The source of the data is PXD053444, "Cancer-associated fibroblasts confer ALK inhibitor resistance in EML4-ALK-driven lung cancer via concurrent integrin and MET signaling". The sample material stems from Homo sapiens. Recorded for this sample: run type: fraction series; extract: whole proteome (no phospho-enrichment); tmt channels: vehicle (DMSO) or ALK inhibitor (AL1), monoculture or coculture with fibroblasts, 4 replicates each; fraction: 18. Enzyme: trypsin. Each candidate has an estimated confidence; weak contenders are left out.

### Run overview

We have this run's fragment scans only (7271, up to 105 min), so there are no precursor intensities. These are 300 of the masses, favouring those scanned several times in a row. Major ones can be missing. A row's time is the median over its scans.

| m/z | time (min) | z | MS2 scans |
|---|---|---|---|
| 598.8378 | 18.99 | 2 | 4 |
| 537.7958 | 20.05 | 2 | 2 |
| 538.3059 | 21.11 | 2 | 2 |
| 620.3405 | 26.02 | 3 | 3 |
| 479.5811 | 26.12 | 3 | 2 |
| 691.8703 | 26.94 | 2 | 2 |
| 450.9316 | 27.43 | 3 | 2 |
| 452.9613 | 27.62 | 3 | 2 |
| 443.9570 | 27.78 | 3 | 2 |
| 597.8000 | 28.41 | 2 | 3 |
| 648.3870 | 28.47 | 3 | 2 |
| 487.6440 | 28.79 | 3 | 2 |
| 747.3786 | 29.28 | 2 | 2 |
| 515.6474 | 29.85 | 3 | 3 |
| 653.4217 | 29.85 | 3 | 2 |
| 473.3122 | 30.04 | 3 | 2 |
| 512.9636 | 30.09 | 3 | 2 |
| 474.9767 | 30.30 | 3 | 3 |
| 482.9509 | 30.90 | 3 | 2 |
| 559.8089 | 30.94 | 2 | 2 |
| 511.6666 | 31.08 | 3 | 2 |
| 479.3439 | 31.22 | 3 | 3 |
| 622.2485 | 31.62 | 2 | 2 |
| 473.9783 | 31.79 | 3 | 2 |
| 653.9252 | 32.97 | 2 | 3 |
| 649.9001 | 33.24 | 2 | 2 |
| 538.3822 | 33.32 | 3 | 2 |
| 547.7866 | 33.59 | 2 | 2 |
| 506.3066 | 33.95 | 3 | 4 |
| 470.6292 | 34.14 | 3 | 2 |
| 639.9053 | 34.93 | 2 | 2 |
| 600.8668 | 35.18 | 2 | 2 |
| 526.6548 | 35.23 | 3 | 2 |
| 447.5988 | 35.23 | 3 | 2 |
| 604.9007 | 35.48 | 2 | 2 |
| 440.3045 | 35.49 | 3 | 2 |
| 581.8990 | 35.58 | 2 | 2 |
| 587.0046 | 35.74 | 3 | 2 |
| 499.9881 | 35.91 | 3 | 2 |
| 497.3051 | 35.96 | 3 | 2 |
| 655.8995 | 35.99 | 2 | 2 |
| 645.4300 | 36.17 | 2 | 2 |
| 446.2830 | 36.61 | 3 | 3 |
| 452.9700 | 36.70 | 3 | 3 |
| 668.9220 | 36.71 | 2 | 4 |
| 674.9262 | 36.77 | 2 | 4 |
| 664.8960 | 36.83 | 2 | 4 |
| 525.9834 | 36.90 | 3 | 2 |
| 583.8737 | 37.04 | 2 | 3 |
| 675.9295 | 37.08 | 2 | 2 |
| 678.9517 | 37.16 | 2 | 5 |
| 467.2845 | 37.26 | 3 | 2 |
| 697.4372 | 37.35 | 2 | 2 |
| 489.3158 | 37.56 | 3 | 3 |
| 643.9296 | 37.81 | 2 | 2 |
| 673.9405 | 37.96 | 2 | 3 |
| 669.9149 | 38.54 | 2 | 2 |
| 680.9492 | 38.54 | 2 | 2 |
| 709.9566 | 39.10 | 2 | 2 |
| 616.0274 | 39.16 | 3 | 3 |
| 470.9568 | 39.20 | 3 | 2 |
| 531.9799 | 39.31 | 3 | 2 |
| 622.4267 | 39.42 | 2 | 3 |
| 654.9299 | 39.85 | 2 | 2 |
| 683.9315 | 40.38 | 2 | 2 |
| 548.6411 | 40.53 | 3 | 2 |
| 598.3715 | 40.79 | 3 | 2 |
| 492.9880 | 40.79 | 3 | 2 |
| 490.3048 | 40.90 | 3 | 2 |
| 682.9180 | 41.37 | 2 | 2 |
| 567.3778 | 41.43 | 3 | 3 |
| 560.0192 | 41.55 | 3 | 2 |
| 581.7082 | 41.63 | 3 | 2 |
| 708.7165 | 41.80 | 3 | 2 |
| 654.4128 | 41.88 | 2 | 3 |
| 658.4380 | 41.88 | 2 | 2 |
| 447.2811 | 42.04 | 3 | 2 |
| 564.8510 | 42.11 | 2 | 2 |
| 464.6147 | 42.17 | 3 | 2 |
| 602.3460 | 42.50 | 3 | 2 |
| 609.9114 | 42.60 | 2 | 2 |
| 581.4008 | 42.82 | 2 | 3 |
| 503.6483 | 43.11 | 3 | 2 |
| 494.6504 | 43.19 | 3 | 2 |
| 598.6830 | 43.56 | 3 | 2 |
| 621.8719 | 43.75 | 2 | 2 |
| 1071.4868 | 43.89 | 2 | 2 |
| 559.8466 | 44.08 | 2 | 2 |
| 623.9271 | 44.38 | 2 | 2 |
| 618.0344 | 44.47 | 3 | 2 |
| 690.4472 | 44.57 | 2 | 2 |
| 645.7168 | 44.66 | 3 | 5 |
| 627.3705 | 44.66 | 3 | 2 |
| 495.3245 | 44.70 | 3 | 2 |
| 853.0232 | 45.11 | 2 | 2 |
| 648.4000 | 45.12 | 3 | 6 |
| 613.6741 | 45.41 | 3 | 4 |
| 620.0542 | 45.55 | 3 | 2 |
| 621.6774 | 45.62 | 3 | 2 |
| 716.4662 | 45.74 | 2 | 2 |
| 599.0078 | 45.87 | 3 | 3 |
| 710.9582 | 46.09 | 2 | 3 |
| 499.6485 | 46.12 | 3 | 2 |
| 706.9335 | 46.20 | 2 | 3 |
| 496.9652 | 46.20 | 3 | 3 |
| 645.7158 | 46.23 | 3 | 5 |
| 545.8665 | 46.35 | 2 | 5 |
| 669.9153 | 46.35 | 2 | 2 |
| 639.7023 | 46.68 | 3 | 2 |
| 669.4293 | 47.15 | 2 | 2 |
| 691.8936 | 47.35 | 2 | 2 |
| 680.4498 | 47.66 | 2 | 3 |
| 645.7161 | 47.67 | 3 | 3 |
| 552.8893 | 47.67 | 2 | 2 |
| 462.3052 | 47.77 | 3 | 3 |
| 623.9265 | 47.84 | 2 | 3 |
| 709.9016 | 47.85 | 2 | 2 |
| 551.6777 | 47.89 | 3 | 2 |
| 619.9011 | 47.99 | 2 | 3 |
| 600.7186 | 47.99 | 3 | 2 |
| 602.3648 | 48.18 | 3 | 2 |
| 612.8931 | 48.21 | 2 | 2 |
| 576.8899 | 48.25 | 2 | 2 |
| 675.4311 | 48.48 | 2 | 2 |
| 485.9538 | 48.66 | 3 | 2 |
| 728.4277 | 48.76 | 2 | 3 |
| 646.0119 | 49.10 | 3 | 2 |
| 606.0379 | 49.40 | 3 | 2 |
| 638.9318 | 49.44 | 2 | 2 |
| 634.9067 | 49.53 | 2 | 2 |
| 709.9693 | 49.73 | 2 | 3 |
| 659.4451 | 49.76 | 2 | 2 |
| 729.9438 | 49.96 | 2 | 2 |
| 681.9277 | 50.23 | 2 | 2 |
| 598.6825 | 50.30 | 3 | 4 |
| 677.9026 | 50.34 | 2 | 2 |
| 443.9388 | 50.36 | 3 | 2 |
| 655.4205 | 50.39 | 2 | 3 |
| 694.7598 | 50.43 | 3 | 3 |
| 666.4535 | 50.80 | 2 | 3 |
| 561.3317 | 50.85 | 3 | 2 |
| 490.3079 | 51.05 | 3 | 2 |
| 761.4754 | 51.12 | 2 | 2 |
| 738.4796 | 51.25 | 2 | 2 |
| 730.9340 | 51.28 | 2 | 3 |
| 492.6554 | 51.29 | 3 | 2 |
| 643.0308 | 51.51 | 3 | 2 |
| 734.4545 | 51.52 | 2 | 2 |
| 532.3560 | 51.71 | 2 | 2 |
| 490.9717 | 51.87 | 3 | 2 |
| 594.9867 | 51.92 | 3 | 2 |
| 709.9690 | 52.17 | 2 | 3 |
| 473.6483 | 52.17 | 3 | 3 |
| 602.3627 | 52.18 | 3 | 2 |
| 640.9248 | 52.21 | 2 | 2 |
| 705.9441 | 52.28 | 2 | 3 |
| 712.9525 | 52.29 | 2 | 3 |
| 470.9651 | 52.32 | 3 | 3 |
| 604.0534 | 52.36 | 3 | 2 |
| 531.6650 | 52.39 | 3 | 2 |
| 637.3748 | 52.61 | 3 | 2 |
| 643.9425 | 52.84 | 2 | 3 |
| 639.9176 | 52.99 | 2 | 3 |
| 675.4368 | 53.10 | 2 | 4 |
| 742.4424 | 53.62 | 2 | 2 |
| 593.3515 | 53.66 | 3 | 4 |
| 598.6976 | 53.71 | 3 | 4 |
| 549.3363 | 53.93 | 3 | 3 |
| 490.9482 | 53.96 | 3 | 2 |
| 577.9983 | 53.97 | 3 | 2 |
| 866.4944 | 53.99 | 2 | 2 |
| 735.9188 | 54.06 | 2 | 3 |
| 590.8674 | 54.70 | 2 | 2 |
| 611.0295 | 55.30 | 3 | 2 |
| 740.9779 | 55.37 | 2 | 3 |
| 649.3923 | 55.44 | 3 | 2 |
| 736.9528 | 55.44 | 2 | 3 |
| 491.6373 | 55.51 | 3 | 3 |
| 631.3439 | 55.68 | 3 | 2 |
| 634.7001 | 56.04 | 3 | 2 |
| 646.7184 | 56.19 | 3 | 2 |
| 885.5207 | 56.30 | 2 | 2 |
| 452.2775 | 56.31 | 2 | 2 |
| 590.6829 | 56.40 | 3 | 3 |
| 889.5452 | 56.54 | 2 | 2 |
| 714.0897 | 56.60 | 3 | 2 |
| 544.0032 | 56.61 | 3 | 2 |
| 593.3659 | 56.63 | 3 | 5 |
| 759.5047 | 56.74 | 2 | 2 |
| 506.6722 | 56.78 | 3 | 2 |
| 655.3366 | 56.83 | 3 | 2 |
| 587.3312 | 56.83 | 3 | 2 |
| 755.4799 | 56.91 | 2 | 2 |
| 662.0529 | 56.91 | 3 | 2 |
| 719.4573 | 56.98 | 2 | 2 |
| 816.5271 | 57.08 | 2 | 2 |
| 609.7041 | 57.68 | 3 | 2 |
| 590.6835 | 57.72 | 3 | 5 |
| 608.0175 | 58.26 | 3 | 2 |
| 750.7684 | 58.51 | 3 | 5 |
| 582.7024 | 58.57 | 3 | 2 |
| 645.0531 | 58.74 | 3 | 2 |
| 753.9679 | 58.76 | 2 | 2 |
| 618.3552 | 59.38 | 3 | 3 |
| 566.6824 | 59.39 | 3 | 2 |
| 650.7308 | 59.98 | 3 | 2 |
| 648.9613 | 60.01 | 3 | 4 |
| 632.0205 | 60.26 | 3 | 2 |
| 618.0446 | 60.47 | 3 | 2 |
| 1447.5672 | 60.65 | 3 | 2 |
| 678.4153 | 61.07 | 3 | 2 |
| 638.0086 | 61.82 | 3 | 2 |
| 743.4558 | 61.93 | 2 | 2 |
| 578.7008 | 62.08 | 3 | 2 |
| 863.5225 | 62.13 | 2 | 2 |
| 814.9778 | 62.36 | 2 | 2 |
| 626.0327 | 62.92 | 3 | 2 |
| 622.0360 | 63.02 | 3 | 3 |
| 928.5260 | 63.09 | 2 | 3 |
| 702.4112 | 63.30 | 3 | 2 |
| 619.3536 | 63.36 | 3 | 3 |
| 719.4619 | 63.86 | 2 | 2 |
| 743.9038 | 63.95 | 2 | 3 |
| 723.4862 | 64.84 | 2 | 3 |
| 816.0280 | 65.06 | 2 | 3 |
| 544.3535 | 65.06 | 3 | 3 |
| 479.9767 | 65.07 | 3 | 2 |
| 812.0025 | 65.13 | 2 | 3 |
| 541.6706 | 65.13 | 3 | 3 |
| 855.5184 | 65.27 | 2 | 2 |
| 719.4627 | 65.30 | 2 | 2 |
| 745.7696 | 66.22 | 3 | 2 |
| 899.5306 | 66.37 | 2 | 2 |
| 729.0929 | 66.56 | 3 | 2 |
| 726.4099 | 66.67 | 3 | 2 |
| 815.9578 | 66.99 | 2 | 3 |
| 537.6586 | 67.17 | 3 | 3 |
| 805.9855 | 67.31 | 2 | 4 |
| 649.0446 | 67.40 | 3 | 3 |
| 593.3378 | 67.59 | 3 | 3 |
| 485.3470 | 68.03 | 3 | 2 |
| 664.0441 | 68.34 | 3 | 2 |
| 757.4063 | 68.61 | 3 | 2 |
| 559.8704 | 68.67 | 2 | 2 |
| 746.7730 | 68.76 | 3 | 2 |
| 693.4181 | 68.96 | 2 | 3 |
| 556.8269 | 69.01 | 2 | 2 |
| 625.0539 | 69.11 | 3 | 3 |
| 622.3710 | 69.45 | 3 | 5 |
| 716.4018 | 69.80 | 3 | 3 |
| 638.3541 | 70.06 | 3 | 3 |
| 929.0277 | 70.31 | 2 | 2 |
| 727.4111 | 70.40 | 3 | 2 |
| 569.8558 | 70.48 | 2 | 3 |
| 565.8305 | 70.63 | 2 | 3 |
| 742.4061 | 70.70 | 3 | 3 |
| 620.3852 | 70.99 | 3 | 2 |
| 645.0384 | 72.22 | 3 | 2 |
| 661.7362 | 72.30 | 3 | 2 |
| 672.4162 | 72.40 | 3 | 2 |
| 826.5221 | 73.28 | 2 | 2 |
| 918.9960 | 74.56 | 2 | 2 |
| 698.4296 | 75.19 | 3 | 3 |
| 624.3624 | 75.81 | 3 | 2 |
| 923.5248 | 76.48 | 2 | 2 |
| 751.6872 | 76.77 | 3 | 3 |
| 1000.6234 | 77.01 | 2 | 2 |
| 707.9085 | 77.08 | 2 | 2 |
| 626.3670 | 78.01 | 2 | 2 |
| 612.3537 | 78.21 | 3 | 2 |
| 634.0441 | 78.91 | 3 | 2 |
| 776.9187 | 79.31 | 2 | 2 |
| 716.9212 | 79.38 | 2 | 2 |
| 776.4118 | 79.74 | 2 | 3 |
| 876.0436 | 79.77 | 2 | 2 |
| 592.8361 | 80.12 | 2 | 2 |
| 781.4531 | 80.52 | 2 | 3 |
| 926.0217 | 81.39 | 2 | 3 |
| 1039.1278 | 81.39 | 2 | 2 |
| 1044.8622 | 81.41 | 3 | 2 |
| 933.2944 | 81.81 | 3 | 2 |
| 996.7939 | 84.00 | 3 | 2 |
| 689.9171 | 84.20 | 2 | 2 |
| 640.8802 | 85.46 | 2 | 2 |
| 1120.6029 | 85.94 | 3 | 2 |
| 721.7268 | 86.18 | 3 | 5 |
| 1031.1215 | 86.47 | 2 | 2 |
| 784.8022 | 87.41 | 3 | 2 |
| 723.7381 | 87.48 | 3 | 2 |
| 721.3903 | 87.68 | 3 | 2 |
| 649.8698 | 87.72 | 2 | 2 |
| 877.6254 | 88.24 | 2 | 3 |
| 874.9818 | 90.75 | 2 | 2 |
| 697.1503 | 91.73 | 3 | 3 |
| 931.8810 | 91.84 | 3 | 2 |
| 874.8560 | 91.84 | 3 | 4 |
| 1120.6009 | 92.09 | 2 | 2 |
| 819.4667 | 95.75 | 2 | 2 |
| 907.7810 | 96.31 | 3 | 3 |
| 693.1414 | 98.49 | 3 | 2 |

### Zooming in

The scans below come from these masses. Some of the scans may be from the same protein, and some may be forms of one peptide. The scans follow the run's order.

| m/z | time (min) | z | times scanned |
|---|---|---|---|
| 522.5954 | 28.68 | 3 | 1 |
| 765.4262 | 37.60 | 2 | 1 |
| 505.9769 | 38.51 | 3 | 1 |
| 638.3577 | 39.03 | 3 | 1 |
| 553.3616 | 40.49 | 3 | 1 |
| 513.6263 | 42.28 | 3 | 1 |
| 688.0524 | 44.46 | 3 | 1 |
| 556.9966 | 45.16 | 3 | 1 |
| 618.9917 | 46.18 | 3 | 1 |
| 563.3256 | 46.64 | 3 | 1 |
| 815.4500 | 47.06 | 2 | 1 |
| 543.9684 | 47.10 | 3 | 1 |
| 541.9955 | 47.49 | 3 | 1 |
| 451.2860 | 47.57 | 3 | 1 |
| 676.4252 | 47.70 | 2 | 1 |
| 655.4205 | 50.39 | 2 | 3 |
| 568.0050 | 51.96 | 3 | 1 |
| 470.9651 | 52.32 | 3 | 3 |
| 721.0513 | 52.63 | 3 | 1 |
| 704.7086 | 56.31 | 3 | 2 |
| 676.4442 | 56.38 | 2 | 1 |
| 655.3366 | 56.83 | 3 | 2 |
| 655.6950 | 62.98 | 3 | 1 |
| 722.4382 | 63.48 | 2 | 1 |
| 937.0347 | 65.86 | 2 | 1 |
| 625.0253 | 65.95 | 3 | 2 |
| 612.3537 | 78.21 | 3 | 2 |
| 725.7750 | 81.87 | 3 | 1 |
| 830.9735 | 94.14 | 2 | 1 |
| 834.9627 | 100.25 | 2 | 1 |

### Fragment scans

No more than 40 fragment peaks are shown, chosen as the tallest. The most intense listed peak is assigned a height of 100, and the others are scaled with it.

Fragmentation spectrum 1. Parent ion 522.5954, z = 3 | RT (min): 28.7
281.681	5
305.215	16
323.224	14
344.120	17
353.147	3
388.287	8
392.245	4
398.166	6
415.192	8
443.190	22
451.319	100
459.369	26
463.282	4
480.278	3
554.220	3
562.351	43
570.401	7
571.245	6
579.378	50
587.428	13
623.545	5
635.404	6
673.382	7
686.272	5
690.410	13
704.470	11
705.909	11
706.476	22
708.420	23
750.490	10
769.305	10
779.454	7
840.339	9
Annotated peaks:
451.319  y1 +K(tmtpro)
579.378  y2 +Q
708.420  y3 +E
779.454  y4 +A
344.120  b3 +NDN
443.190  b4 +V
571.245  b5 +Q
686.272  b6 +D
562.351  y2-17
281.681  y2-17^2
690.410  y3-18
554.220  b5-17
769.305  b7-18
840.339  b8-18
415.192  a4
305.215  cleaved tag
First choice: NDNVQDTAEQK(tmtpro) (99%)
From: Tumor necrosis factor receptor superfamily member 6 (FAS, P25445)

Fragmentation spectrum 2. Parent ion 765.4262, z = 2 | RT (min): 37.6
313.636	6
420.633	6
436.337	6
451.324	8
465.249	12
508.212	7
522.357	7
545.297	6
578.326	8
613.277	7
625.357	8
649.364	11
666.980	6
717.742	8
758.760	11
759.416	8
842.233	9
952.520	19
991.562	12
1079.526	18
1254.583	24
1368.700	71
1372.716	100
Annotated peaks:
451.324  y1 +K(tmtpro)
522.357  y2 +A
952.520  y6
465.249  b1 +(tmtpro)-C(cam)
578.326  b2 +I
649.364  b3 +A
1079.526  b7
First choice: (tmtpro)-C(cam)IAC(cam)QAAK(tmtpro) (80%) or anything else (20%)
From: Nuclear pore complex protein Nup153 (NUP153, P49790), if the peptide is right

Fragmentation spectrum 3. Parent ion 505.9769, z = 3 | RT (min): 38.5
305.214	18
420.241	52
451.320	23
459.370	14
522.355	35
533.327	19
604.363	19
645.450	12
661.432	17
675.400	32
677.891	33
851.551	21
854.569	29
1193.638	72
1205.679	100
Annotated peaks:
451.320  y1 +K(tmtpro)
522.355  y2 +A
420.241  b1 +(tmtpro)-D
533.327  b2 +I
604.363  b3 +A
675.400  b4 +A
661.432  y3-17
305.214  cleaved tag
First choice: (tmtpro)-DIAAYRAK(tmtpro) (95%)
From: High mobility group protein B1 (HMGB1, P09429) (or a close relative)

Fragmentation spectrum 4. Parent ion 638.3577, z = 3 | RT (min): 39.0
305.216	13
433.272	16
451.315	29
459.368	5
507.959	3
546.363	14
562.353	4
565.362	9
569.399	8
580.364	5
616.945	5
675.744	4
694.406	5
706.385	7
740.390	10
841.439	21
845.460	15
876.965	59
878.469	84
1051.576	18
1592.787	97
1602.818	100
Annotated peaks:
451.315  y1 +K(tmtpro)
580.364  y2 +E
740.390  y3 +C(cam)
841.439  y4 +T
1051.576  y6 +PL
433.272  b1 +(tmtpro)-Q
706.385  b3 +LC(cam)
562.353  y2-18
845.460  b4-17
305.216  cleaved tag
First choice: (tmtpro)-QLC(cam)RPLTC(cam)EK(tmtpro) (99%)
From: Nucleolar protein 14 (NOP14, P78316)

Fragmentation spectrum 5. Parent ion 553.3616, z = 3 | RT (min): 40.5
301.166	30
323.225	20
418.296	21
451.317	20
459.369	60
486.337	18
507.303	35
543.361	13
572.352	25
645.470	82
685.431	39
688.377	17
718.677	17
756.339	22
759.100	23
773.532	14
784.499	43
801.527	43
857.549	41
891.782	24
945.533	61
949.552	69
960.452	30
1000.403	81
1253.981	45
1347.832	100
Annotated peaks: no assignments
First choice: unknown

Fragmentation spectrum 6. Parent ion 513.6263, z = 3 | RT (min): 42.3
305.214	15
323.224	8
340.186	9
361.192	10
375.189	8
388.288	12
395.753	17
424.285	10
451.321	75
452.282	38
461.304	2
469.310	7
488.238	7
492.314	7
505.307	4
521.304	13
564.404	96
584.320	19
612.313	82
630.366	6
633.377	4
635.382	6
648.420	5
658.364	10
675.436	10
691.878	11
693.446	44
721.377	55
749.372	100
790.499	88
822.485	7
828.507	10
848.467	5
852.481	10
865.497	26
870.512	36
Annotated peaks:
451.321  y1 +K(tmtpro)
564.404  y2 +L
693.446  y3 +E
790.499  y4 +P
395.753  y4^2
452.282  b1 +(tmtpro)-F
612.313  b2 +C(cam)
749.372  b3 +H
375.189  b3^2
488.238  b5^2 +PE
675.436  y3-18
424.285  a1
584.320  a2
721.377  a3
340.186  internal-PEL
305.214  cleaved tag
First choice: (tmtpro)-FC(cam)HPELK(tmtpro) (99%)
From: Collagen alpha-1(III) chain (COL3A1, P02461)

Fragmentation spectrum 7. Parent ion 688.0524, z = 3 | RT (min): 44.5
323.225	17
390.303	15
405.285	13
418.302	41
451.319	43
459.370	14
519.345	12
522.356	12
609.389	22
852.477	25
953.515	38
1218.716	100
Annotated peaks:
451.319  y1 +K(tmtpro)
522.356  y2 +A
609.389  y3 +S
953.515  y6 +NTE
418.302  b1 +(tmtpro)-L
519.345  b2 +T
852.477  b5 +AFD
390.303  a1
First choice: (tmtpro)-LTAFDRTNTESAK(tmtpro) (99%)
From: Rabenosyn-5 (RBSN, Q9H1K0)

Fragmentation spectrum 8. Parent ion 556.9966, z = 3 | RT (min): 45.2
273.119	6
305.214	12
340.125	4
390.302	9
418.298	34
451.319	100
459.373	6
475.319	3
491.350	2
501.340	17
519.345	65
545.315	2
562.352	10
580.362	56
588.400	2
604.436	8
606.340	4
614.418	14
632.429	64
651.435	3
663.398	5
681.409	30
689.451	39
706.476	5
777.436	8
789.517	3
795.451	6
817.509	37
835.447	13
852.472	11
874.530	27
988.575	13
Annotated peaks:
451.319  y1 +K(tmtpro)
580.362  y2 +E
681.409  y3 +T
795.451  y4 +N
852.472  y5 +G
418.298  b1 +(tmtpro)-I
519.345  b2 +T
632.429  b3 +I
689.451  b4 +G
817.509  b5 +Q
874.530  b6 +G
988.575  b7 +N
562.352  y2-18
663.398  y3-18
777.436  y4-18
835.447  y5-17
614.418  b3-18
390.302  a1
491.350  a2
604.436  a3
789.517  a5
273.119  internal-GNT
305.214  cleaved tag
First choice: (tmtpro)-ITIGQGNTEK(tmtpro) (99%)
From: Monofunctional C1-tetrahydrofolate synthase, mitochondrial (MTHFD1L, Q6UB35)

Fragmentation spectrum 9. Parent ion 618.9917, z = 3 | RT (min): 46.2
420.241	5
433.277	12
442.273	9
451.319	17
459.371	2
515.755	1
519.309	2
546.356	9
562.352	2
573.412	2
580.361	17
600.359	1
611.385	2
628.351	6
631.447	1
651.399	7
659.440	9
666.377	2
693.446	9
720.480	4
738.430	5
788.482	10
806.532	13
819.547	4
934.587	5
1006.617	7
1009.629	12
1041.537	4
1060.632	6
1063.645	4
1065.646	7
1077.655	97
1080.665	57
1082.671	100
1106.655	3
Annotated peaks:
451.319  y1 +K(tmtpro)
580.361  y2 +E
651.399  y3 +A
738.430  y4 +S
1041.537  y7 +TDS
442.273  b1 +(tmtpro)-H
628.351  b2 +W
515.755  b5^2 +WTD
562.352  y2-18
600.359  a2
First choice: (tmtpro)-HWWTDSSAEK(tmtpro) (99%)
From: Collagen alpha-1(III) chain (COL3A1, P02461)

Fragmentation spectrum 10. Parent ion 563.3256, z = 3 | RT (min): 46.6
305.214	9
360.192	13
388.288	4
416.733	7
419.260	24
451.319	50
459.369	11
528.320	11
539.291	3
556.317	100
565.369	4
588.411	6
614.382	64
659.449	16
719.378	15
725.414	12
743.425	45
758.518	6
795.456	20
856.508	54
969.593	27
Annotated peaks:
451.319  y1 +K(tmtpro)
614.382  y2 +Y
743.425  y3 +E
856.508  y4 +L
969.593  y5 +L
419.260  b1 +(tmtpro)-N
556.317  b2 +H
719.378  b3 +Y
360.192  b3^2
416.733  b4^2 +L
725.414  y3-18
539.291  b2-17
528.320  a2
305.214  cleaved tag
First choice: (tmtpro)-NHYLLEYK(tmtpro) (99%)
From: SH3 domain-binding protein 4 (SH3BP4, Q9P0V3)

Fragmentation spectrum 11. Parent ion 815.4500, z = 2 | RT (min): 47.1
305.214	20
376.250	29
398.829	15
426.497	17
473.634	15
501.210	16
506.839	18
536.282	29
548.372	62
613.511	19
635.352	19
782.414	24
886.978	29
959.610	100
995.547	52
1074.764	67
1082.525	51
Annotated peaks:
548.372  y2 +PK(tmtpro)
995.547  y6
376.250  b1 +(tmtpro)-A
536.282  b2 +C(cam)
635.352  b3 +V
782.414  b4 +F
1082.525  b7 +GNE
305.214  cleaved tag
First choice: (tmtpro)-AC(cam)VFGNEPK(tmtpro) (99%)
From: Adenosine 3'-phospho 5'-phosphosulfate transporter 1 (SLC35B2, Q8TB61)

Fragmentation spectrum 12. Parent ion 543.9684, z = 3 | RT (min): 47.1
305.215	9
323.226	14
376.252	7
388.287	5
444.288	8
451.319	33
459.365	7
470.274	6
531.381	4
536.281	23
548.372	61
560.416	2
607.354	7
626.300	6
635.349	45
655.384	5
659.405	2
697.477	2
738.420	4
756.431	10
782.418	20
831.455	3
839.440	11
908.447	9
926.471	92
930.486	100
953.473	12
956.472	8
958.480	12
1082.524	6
The same neutral mass as scan 11, in a different charge state and at about the same time. Recurring here: that scan's b1, b2, b3, b4, b7 and y2.
Annotated peaks:
451.319  y1 +K(tmtpro)
548.372  y2 +P
376.252  b1 +(tmtpro)-A
536.281  b2 +C(cam)
635.349  b3 +V
782.418  b4 +F
839.440  b5 +G
953.473  b6 +N
1082.524  b7 +E
659.405  y3-18
831.455  y5-17
607.354  a3
305.215  cleaved tag
First choice: (tmtpro)-AC(cam)VFGNEPK(tmtpro) (99%)
From: Adenosine 3'-phospho 5'-phosphosulfate transporter 1 (SLC35B2, Q8TB61)

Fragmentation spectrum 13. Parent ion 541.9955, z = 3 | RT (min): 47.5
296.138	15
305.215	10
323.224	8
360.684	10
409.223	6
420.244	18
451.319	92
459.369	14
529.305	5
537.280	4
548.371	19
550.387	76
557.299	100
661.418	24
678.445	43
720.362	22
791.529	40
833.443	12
Annotated peaks:
451.319  y1 +K(tmtpro)
550.387  y2 +V
678.445  y3 +Q
791.529  y4 +L
420.244  b1 +(tmtpro)-D
557.299  b2 +H
720.362  b3 +Y
360.684  b3^2
833.443  b4 +L
661.418  y3-17
529.305  a2
305.215  cleaved tag
First choice: (tmtpro)-DHYLLQVK(tmtpro) (99%)
From: Protocadherin Fat 1 (FAT1, Q14517)

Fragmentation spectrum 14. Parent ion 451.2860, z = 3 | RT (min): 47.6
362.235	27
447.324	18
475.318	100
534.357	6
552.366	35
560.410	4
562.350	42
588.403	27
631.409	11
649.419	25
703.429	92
Annotated peaks:
552.366  y2 +TK(tmtpro)
649.419  y3 +P
362.235  b1 +(tmtpro)-G
475.318  b2 +I
588.403  b3 +I
703.429  b4 +D
534.357  y2-18
631.409  y3-18
447.324  a2
560.410  a3
First choice: (tmtpro)-GIIDPTK(tmtpro) (99%)
From: 60 kDa heat shock protein, mitochondrial (HSPD1, P10809)

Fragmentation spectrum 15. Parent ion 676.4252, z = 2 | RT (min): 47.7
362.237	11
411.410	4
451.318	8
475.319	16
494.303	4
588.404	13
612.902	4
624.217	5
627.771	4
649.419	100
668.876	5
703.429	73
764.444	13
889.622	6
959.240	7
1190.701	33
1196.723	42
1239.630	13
Same neutral mass as scan 14, at another charge and at about the same time. Recurring here: that scan's b1, b2, b3, b4 and y3.
Annotated peaks:
451.318  y1 +K(tmtpro)
649.419  y3 +PT
764.444  y4 +D
362.237  b1 +(tmtpro)-G
475.319  b2 +I
588.404  b3 +I
703.429  b4 +D
First choice: (tmtpro)-GIIDPTK(tmtpro) (99%)
From: 60 kDa heat shock protein, mitochondrial (HSPD1, P10809)

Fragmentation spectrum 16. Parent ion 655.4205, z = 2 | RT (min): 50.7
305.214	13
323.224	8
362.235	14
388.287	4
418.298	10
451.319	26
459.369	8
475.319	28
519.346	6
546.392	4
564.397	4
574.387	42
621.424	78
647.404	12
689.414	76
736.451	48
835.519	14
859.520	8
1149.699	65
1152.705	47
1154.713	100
Annotated peaks:
451.319  y1 +K(tmtpro)
621.424  y3 +IG
736.451  y4 +D
835.519  y5 +V
418.298  b1 +(tmtpro)-L
475.319  b2 +G
574.387  b3 +V
689.414  b4 +D
859.520  b6 +IG
546.392  a3
305.214  cleaved tag
First choice: (tmtpro)-LGVDIGK(tmtpro) (95%)
From: ADP/ATP translocase 4 (SLC25A31, Q9H0C2)

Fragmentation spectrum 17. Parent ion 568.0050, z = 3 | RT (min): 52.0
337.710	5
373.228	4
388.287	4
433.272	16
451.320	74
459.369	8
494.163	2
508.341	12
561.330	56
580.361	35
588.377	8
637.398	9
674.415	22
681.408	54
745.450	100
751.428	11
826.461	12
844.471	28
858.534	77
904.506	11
Annotated peaks:
451.320  y1 +K(tmtpro)
580.361  y2 +E
681.408  y3 +T
844.471  y4 +Y
433.272  b1 +(tmtpro)-Q
561.330  b2 +Q
674.415  b3 +L
745.450  b4 +A
858.534  b5 +L
826.461  y4-18
First choice: (tmtpro)-QQLALYTEK(tmtpro) (99%)
From: Alpha-taxilin (TXLNA, P40222)

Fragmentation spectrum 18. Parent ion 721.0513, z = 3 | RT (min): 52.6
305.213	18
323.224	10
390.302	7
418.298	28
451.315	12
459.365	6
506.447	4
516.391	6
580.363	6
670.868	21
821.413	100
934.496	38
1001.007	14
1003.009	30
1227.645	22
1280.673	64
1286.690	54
Annotated peaks:
451.315  y1 +K(tmtpro)
580.363  y2 +E
1227.645  y7
670.868  y8^2 +L
418.298  b1 +(tmtpro)-L
821.413  b4 +C(cam)QD
934.496  b5 +L
390.302  a1
305.213  cleaved tag
First choice: (tmtpro)-LC(cam)QDLPC(cam)FSREK(tmtpro) (90%)
From: Histone acetyltransferase type B catalytic subunit (HAT1, O14929)

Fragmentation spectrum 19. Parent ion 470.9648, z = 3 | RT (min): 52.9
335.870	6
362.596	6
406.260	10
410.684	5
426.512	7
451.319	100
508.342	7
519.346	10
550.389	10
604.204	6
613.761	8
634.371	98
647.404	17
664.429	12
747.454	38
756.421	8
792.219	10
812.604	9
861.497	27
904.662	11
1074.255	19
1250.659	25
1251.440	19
Annotated peaks:
451.319  y1 +K(tmtpro)
550.389  y2 +V
664.429  y3 +N
406.260  b1 +(tmtpro)-T
519.346  b2 +L
634.371  b3 +D
747.454  b4 +I
861.497  b5 +N
647.404  y3-17
First choice: (tmtpro)-TLDINVK(tmtpro) (99%)
From: Dehydrogenase/reductase SDR family member 4-like 2 (DHRS4L2, Q6PKH6) (or a close relative)

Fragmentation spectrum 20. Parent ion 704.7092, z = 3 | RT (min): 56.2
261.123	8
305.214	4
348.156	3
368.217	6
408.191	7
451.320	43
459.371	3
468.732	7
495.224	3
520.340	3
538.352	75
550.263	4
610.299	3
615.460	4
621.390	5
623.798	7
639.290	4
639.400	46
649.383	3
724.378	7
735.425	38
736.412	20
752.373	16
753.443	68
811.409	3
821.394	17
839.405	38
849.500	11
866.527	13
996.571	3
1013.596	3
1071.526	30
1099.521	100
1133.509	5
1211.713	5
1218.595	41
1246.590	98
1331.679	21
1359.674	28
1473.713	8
Annotated peaks:
451.320  y1 +K(tmtpro)
538.352  y2 +S
639.400  y3 +T
753.443  y4 +N
866.527  y5 +I
1013.596  y6 +F
639.290  b5
752.373  b6 +I
839.405  b7 +S
468.732  b8^2 +P
1099.521  b9 +Y
550.263  b9^2
1246.590  b10 +F
623.798  b10^2
1359.674  b11 +I
1473.713  b12 +N
520.340  y2-18
621.390  y3-18
735.425  y4-18
736.412  y4-17
368.217  y4-18^2
849.500  y5-17
996.571  y6-17
821.394  b7-18
724.378  a6
811.409  a7
1071.526  a9
1218.595  a10
1331.679  a11
261.123  internal-PY
348.156  internal-SPY
408.191  internal-PYF
495.224  internal-SPYF
305.214  cleaved tag
First choice: FDRGYISPYFINTSK(tmtpro) (99%)
From: 60 kDa heat shock protein, mitochondrial (HSPD1, P10809)

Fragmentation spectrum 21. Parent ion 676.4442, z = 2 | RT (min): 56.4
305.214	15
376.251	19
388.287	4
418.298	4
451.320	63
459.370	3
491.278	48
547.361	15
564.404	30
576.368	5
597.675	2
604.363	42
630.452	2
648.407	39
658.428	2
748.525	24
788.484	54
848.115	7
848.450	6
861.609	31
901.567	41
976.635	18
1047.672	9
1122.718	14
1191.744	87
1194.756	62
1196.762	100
Annotated peaks:
451.320  y1 +K(tmtpro)
564.404  y2 +I
748.525  y4 +AL
861.609  y5 +I
976.635  y6 +D
376.251  b1 +(tmtpro)-A
491.278  b2 +D
604.363  b3 +I
788.484  b5 +AL
901.567  b6 +I
576.368  a3
305.214  cleaved tag
First choice: (tmtpro)-ADIALIK(tmtpro) (75%) or (tmtpro)-ADIAILK(tmtpro) (10%) or (tmtpro)-ADIALLK(tmtpro) (10%)
I/L variants: identical fragment masses.
From: Serine protease HTRA1 (HTRA1, Q92743) (or a close relative)

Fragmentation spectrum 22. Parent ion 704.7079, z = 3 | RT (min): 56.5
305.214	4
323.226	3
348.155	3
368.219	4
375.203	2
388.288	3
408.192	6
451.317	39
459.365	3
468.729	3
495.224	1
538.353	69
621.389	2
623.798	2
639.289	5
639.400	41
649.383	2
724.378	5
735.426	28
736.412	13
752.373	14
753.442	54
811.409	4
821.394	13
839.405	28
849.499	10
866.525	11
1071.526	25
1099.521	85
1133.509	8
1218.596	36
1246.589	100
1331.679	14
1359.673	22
The same precursor as scan 20 and at about the same time. Recurring here: that scan's b10, b10^2, b11, y1, y2, y3, y4 and y5.
Annotated peaks:
451.317  y1 +K(tmtpro)
538.353  y2 +S
639.400  y3 +T
753.442  y4 +N
866.525  y5 +I
639.289  b5
752.373  b6 +I
839.405  b7 +S
468.729  b8^2 +P
1099.521  b9 +Y
1246.589  b10 +F
623.798  b10^2
1359.673  b11 +I
621.389  y3-18
735.426  y4-18
736.412  y4-17
368.219  y4-18^2
849.499  y5-17
821.394  b7-18
724.378  a6
811.409  a7
1071.526  a9
1218.596  a10
1331.679  a11
348.155  internal-SPY
375.203  internal-FIN
408.192  internal-PYF
495.224  internal-SPYF
305.214  cleaved tag
First choice: FDRGYISPYFINTSK(tmtpro) (99%)
From: 60 kDa heat shock protein, mitochondrial (HSPD1, P10809)

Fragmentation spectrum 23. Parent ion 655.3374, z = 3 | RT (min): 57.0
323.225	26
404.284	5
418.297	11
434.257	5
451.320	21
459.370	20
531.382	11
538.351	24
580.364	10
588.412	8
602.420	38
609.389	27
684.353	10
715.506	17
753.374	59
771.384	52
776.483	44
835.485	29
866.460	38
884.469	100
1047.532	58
Annotated peaks: no assignments
First choice: no reliable match

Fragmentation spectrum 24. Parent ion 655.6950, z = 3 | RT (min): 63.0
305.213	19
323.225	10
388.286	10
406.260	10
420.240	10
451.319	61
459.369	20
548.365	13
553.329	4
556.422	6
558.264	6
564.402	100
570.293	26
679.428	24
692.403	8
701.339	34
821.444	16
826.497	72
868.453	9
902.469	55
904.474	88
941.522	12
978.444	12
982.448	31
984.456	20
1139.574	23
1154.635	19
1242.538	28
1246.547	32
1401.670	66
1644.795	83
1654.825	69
Annotated peaks:
451.319  y1 +K(tmtpro)
564.402  y2 +L
679.428  y3 +D
826.497  y4 +F
941.522  y5 +D
406.260  b1 +(tmtpro)-T
553.329  b2 +F
1139.574  b6
570.293  b6^2
1401.670  b8 +FD
701.339  b8^2
692.403  b3-17
821.444  b4-17
305.213  cleaved tag
First choice: (tmtpro)-TFREWDFDLK(tmtpro) (99%)
From: Translation machinery-associated protein 16 (TMA16, Q96EY4)

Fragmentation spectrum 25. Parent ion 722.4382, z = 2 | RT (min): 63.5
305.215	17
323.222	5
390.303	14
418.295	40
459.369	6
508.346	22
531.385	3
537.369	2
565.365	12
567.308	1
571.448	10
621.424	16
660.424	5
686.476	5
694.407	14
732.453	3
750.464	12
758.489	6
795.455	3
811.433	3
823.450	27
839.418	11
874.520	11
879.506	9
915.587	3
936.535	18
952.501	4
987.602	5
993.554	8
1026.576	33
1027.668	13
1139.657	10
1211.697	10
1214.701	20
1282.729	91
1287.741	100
Annotated peaks:
621.424  y3 +LGK(tmtpro)
750.464  y4 +E
879.506  y5 +E
1026.576  y6 +F
418.295  b1 +(tmtpro)-L
565.365  b2 +F
694.407  b3 +E
823.450  b4 +E
936.535  b5 +L
993.554  b6 +G
732.453  y4-18
390.303  a1
537.369  a2
795.455  a4
305.215  cleaved tag
First choice: (tmtpro)-LFEELGK(tmtpro) (99%)
From: Heat shock 70 kDa protein 4 (HSPA4, P34932) (or a close relative)

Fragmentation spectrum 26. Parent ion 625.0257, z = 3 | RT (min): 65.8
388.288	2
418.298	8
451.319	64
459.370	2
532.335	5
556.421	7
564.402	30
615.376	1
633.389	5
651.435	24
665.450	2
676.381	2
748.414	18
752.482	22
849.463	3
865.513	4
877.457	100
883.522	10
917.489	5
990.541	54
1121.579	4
Annotated peaks:
451.319  y1 +K(tmtpro)
564.402  y2 +L
651.435  y3 +S
752.482  y4 +T
883.522  y5 +M
418.298  b1 +(tmtpro)-I
532.335  b2 +N
633.389  b3 +T
748.414  b4 +D
877.457  b5 +E
990.541  b6 +I
1121.579  b7 +M
865.513  y5-18
615.376  b3-18
849.463  a5
First choice: (tmtpro)-INTDEIMTSLK(tmtpro) (99%)
From: Collagen alpha-1(III) chain (COL3A1, P02461)

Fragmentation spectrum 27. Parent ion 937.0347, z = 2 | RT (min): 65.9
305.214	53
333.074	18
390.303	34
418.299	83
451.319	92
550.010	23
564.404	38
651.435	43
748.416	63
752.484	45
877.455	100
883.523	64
Same neutral mass as scan 26, in a different charge state and at about the same time. Recurring here: scan 26's b1, b4, b5, y1, y2, y3, y4 and y5.
Annotated peaks:
451.319  y1 +K(tmtpro)
564.404  y2 +L
651.435  y3 +S
752.484  y4 +T
883.523  y5 +M
418.299  b1 +(tmtpro)-I
748.416  b4 +NTD
877.455  b5 +E
390.303  a1
305.214  cleaved tag
First choice: (tmtpro)-INTDEIMTSLK(tmtpro) (99%)
From: Collagen alpha-1(III) chain (COL3A1, P02461)

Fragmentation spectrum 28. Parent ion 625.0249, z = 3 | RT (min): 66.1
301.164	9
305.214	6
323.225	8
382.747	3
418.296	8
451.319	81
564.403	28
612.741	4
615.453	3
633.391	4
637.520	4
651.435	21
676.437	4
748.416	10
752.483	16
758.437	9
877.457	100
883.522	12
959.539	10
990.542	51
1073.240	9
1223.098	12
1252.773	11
Same neutral mass as scan 27, in a different charge state and at about the same time. Recurring here: that scan's b1, b4, b5, y1, y2, y3, y4 and y5.
Annotated peaks:
451.319  y1 +K(tmtpro)
564.403  y2 +L
651.435  y3 +S
752.483  y4 +T
883.522  y5 +M
418.296  b1 +(tmtpro)-I
633.391  b3 +NT
748.416  b4 +D
877.457  b5 +E
990.542  b6 +I
305.214  cleaved tag
First choice: (tmtpro)-INTDEIMTSLK(tmtpro) (99%)
From: Collagen alpha-1(III) chain (COL3A1, P02461)

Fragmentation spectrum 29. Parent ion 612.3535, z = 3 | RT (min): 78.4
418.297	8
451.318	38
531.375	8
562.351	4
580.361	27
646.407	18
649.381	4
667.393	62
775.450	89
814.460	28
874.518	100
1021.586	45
Annotated peaks:
451.318  y1 +K(tmtpro)
580.361  y2 +E
667.393  y3 +S
814.460  y4 +F
418.297  b1 +(tmtpro)-L
646.407  b3 +LD
775.450  b4 +E
874.518  b5 +V
1021.586  b6 +F
562.351  y2-18
649.381  y3-18
First choice: (tmtpro)-LLDEVFFSEK(tmtpro) (99%)
From: Proteasome subunit alpha type-4 (PSMA4, P25789)

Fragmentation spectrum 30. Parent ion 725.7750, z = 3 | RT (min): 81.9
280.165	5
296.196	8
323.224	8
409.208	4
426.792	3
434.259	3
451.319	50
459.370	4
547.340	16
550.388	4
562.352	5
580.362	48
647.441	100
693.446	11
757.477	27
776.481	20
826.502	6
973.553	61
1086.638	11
Annotated peaks:
451.319  y1 +K(tmtpro)
550.388  y2 +V
647.441  y3 +P
776.481  y4 +E
434.259  b1 +(tmtpro)-E
547.340  b2 +I
757.477  b4 +PL
973.553  b6 +SE
1086.638  b7 +I
826.502  b5-18
First choice: (tmtpro)-EIPLSEILSLEPVK(tmtpro) (99%)
From: Serine/threonine-protein kinase D1 (PRKD1, Q15139)

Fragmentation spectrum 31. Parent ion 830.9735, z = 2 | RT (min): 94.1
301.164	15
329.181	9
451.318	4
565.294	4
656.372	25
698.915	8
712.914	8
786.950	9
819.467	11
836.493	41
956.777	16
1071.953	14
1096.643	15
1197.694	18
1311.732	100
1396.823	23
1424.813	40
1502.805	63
Annotated peaks:
565.294  y5
836.493  b4
1096.643  b6 +FI
1197.694  b7 +T
1311.732  b8 +N
656.372  b8^2
1424.813  b9 +I
712.914  b9^2
819.467  b4-17
1396.823  a9
329.181  internal-ITN
First choice: (tmtpro)-RFLDFITNIFA (99%)
From: Phosphatidylinositol 5-phosphate 4-kinase type-2 gamma (PIP4K2C, Q8TBX8)

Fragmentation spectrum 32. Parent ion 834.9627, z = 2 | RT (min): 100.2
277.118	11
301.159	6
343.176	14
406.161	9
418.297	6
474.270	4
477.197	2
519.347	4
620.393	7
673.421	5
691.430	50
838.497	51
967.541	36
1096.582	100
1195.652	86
Annotated peaks:
474.270  y4
418.297  b1 +(tmtpro)-L
519.347  b2 +T
620.393  b3 +T
691.430  b4 +A
838.497  b5 +F
967.541  b6 +E
1096.582  b7 +E
1195.652  b8 +V
673.421  b4-18
277.118  internal-FE
343.176  internal-VWG
406.161  internal-FEE
477.197  internal-AFEE
First choice: (tmtpro)-LTTAFEEVWGVI (99%)
From: Ribosomal RNA small subunit methyltransferase NEP1 (EMG1, Q92979)

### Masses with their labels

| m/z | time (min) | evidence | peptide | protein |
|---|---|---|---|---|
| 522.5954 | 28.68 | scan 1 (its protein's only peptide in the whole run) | NDNVQDTAEQK(tmtpro) | FAS (rests on one peptide) |
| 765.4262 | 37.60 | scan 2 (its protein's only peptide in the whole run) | (tmtpro)-C(cam)IAC(cam)QAAK(tmtpro) (uncertain) | NUP153, if the peptide is right (rests on one peptide) |
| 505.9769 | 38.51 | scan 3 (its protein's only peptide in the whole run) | (tmtpro)-DIAAYRAK(tmtpro) | HMGB1 (or a close relative) (rests on one peptide) |
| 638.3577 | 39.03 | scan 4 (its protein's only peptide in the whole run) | (tmtpro)-QLC(cam)RPLTC(cam)EK(tmtpro) | NOP14 (rests on one peptide) |
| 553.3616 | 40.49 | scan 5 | no label | - |
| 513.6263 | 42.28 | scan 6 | (tmtpro)-FC(cam)HPELK(tmtpro) | COL3A1 |
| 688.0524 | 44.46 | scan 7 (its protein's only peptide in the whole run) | (tmtpro)-LTAFDRTNTESAK(tmtpro) | RBSN (rests on one peptide) |
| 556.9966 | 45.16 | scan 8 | (tmtpro)-ITIGQGNTEK(tmtpro) | MTHFD1L |
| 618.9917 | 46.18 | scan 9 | (tmtpro)-HWWTDSSAEK(tmtpro) | COL3A1 |
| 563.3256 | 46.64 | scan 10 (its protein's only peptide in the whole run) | (tmtpro)-NHYLLEYK(tmtpro) | SH3BP4 (rests on one peptide) |
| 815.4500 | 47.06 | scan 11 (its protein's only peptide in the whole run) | (tmtpro)-AC(cam)VFGNEPK(tmtpro) | SLC35B2 (rests on one peptide) |
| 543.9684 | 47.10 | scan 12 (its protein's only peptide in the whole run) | (tmtpro)-AC(cam)VFGNEPK(tmtpro) | SLC35B2 (rests on one peptide) |
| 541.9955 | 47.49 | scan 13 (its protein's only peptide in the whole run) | (tmtpro)-DHYLLQVK(tmtpro) | FAT1 (rests on one peptide) |
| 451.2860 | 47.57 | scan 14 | (tmtpro)-GIIDPTK(tmtpro) | HSPD1 |
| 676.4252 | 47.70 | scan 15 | (tmtpro)-GIIDPTK(tmtpro) | HSPD1 |
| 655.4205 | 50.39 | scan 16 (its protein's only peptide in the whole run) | (tmtpro)-LGVDIGK(tmtpro) | SLC25A31 (rests on one peptide) |
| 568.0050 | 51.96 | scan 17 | (tmtpro)-QQLALYTEK(tmtpro) | TXLNA |
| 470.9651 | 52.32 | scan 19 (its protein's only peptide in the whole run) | (tmtpro)-TLDINVK(tmtpro) | DHRS4L2 (or a close relative) (rests on one peptide) |
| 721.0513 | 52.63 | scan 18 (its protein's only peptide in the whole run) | (tmtpro)-LC(cam)QDLPC(cam)FSREK(tmtpro) | HAT1 (rests on one peptide) |
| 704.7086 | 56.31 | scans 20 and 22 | FDRGYISPYFINTSK(tmtpro) | HSPD1 |
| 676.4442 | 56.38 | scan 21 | (tmtpro)-ADIALIK(tmtpro) (I or L uncertain) | HTRA1 (or a close relative) |
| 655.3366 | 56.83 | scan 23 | no label | - |
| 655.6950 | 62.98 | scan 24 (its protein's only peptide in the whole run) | (tmtpro)-TFREWDFDLK(tmtpro) | TMA16 (rests on one peptide) |
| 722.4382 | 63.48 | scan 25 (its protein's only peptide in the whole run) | (tmtpro)-LFEELGK(tmtpro) | HSPA4 (or a close relative) (rests on one peptide) |
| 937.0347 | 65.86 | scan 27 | (tmtpro)-INTDEIMTSLK(tmtpro) | COL3A1 |
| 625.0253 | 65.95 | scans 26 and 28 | (tmtpro)-INTDEIMTSLK(tmtpro) | COL3A1 |
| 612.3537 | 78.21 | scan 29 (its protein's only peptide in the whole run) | (tmtpro)-LLDEVFFSEK(tmtpro) | PSMA4 (rests on one peptide) |
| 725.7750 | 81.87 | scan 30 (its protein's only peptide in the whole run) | (tmtpro)-EIPLSEILSLEPVK(tmtpro) | PRKD1 (rests on one peptide) |
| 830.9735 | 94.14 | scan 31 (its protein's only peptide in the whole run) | (tmtpro)-RFLDFITNIFA | PIP4K2C (rests on one peptide) |
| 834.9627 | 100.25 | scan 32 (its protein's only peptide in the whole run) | (tmtpro)-LTTAFEEVWGVI | EMG1 (rests on one peptide) |

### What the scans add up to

- Scans 6, 9, 26, 27 and 28: 3 peptides of Collagen alpha-1(III) chain (COL3A1, P02461). These scans cover residues 1229-1239, 1267-1273 and 1314-1323 of its 1466 residues.
- Scans 14, 15, 20 and 22: 2 peptides of 60 kDa heat shock protein, mitochondrial (HSPD1, P10809). These scans cover residues 219-233 and 517-523 of its 573 residues.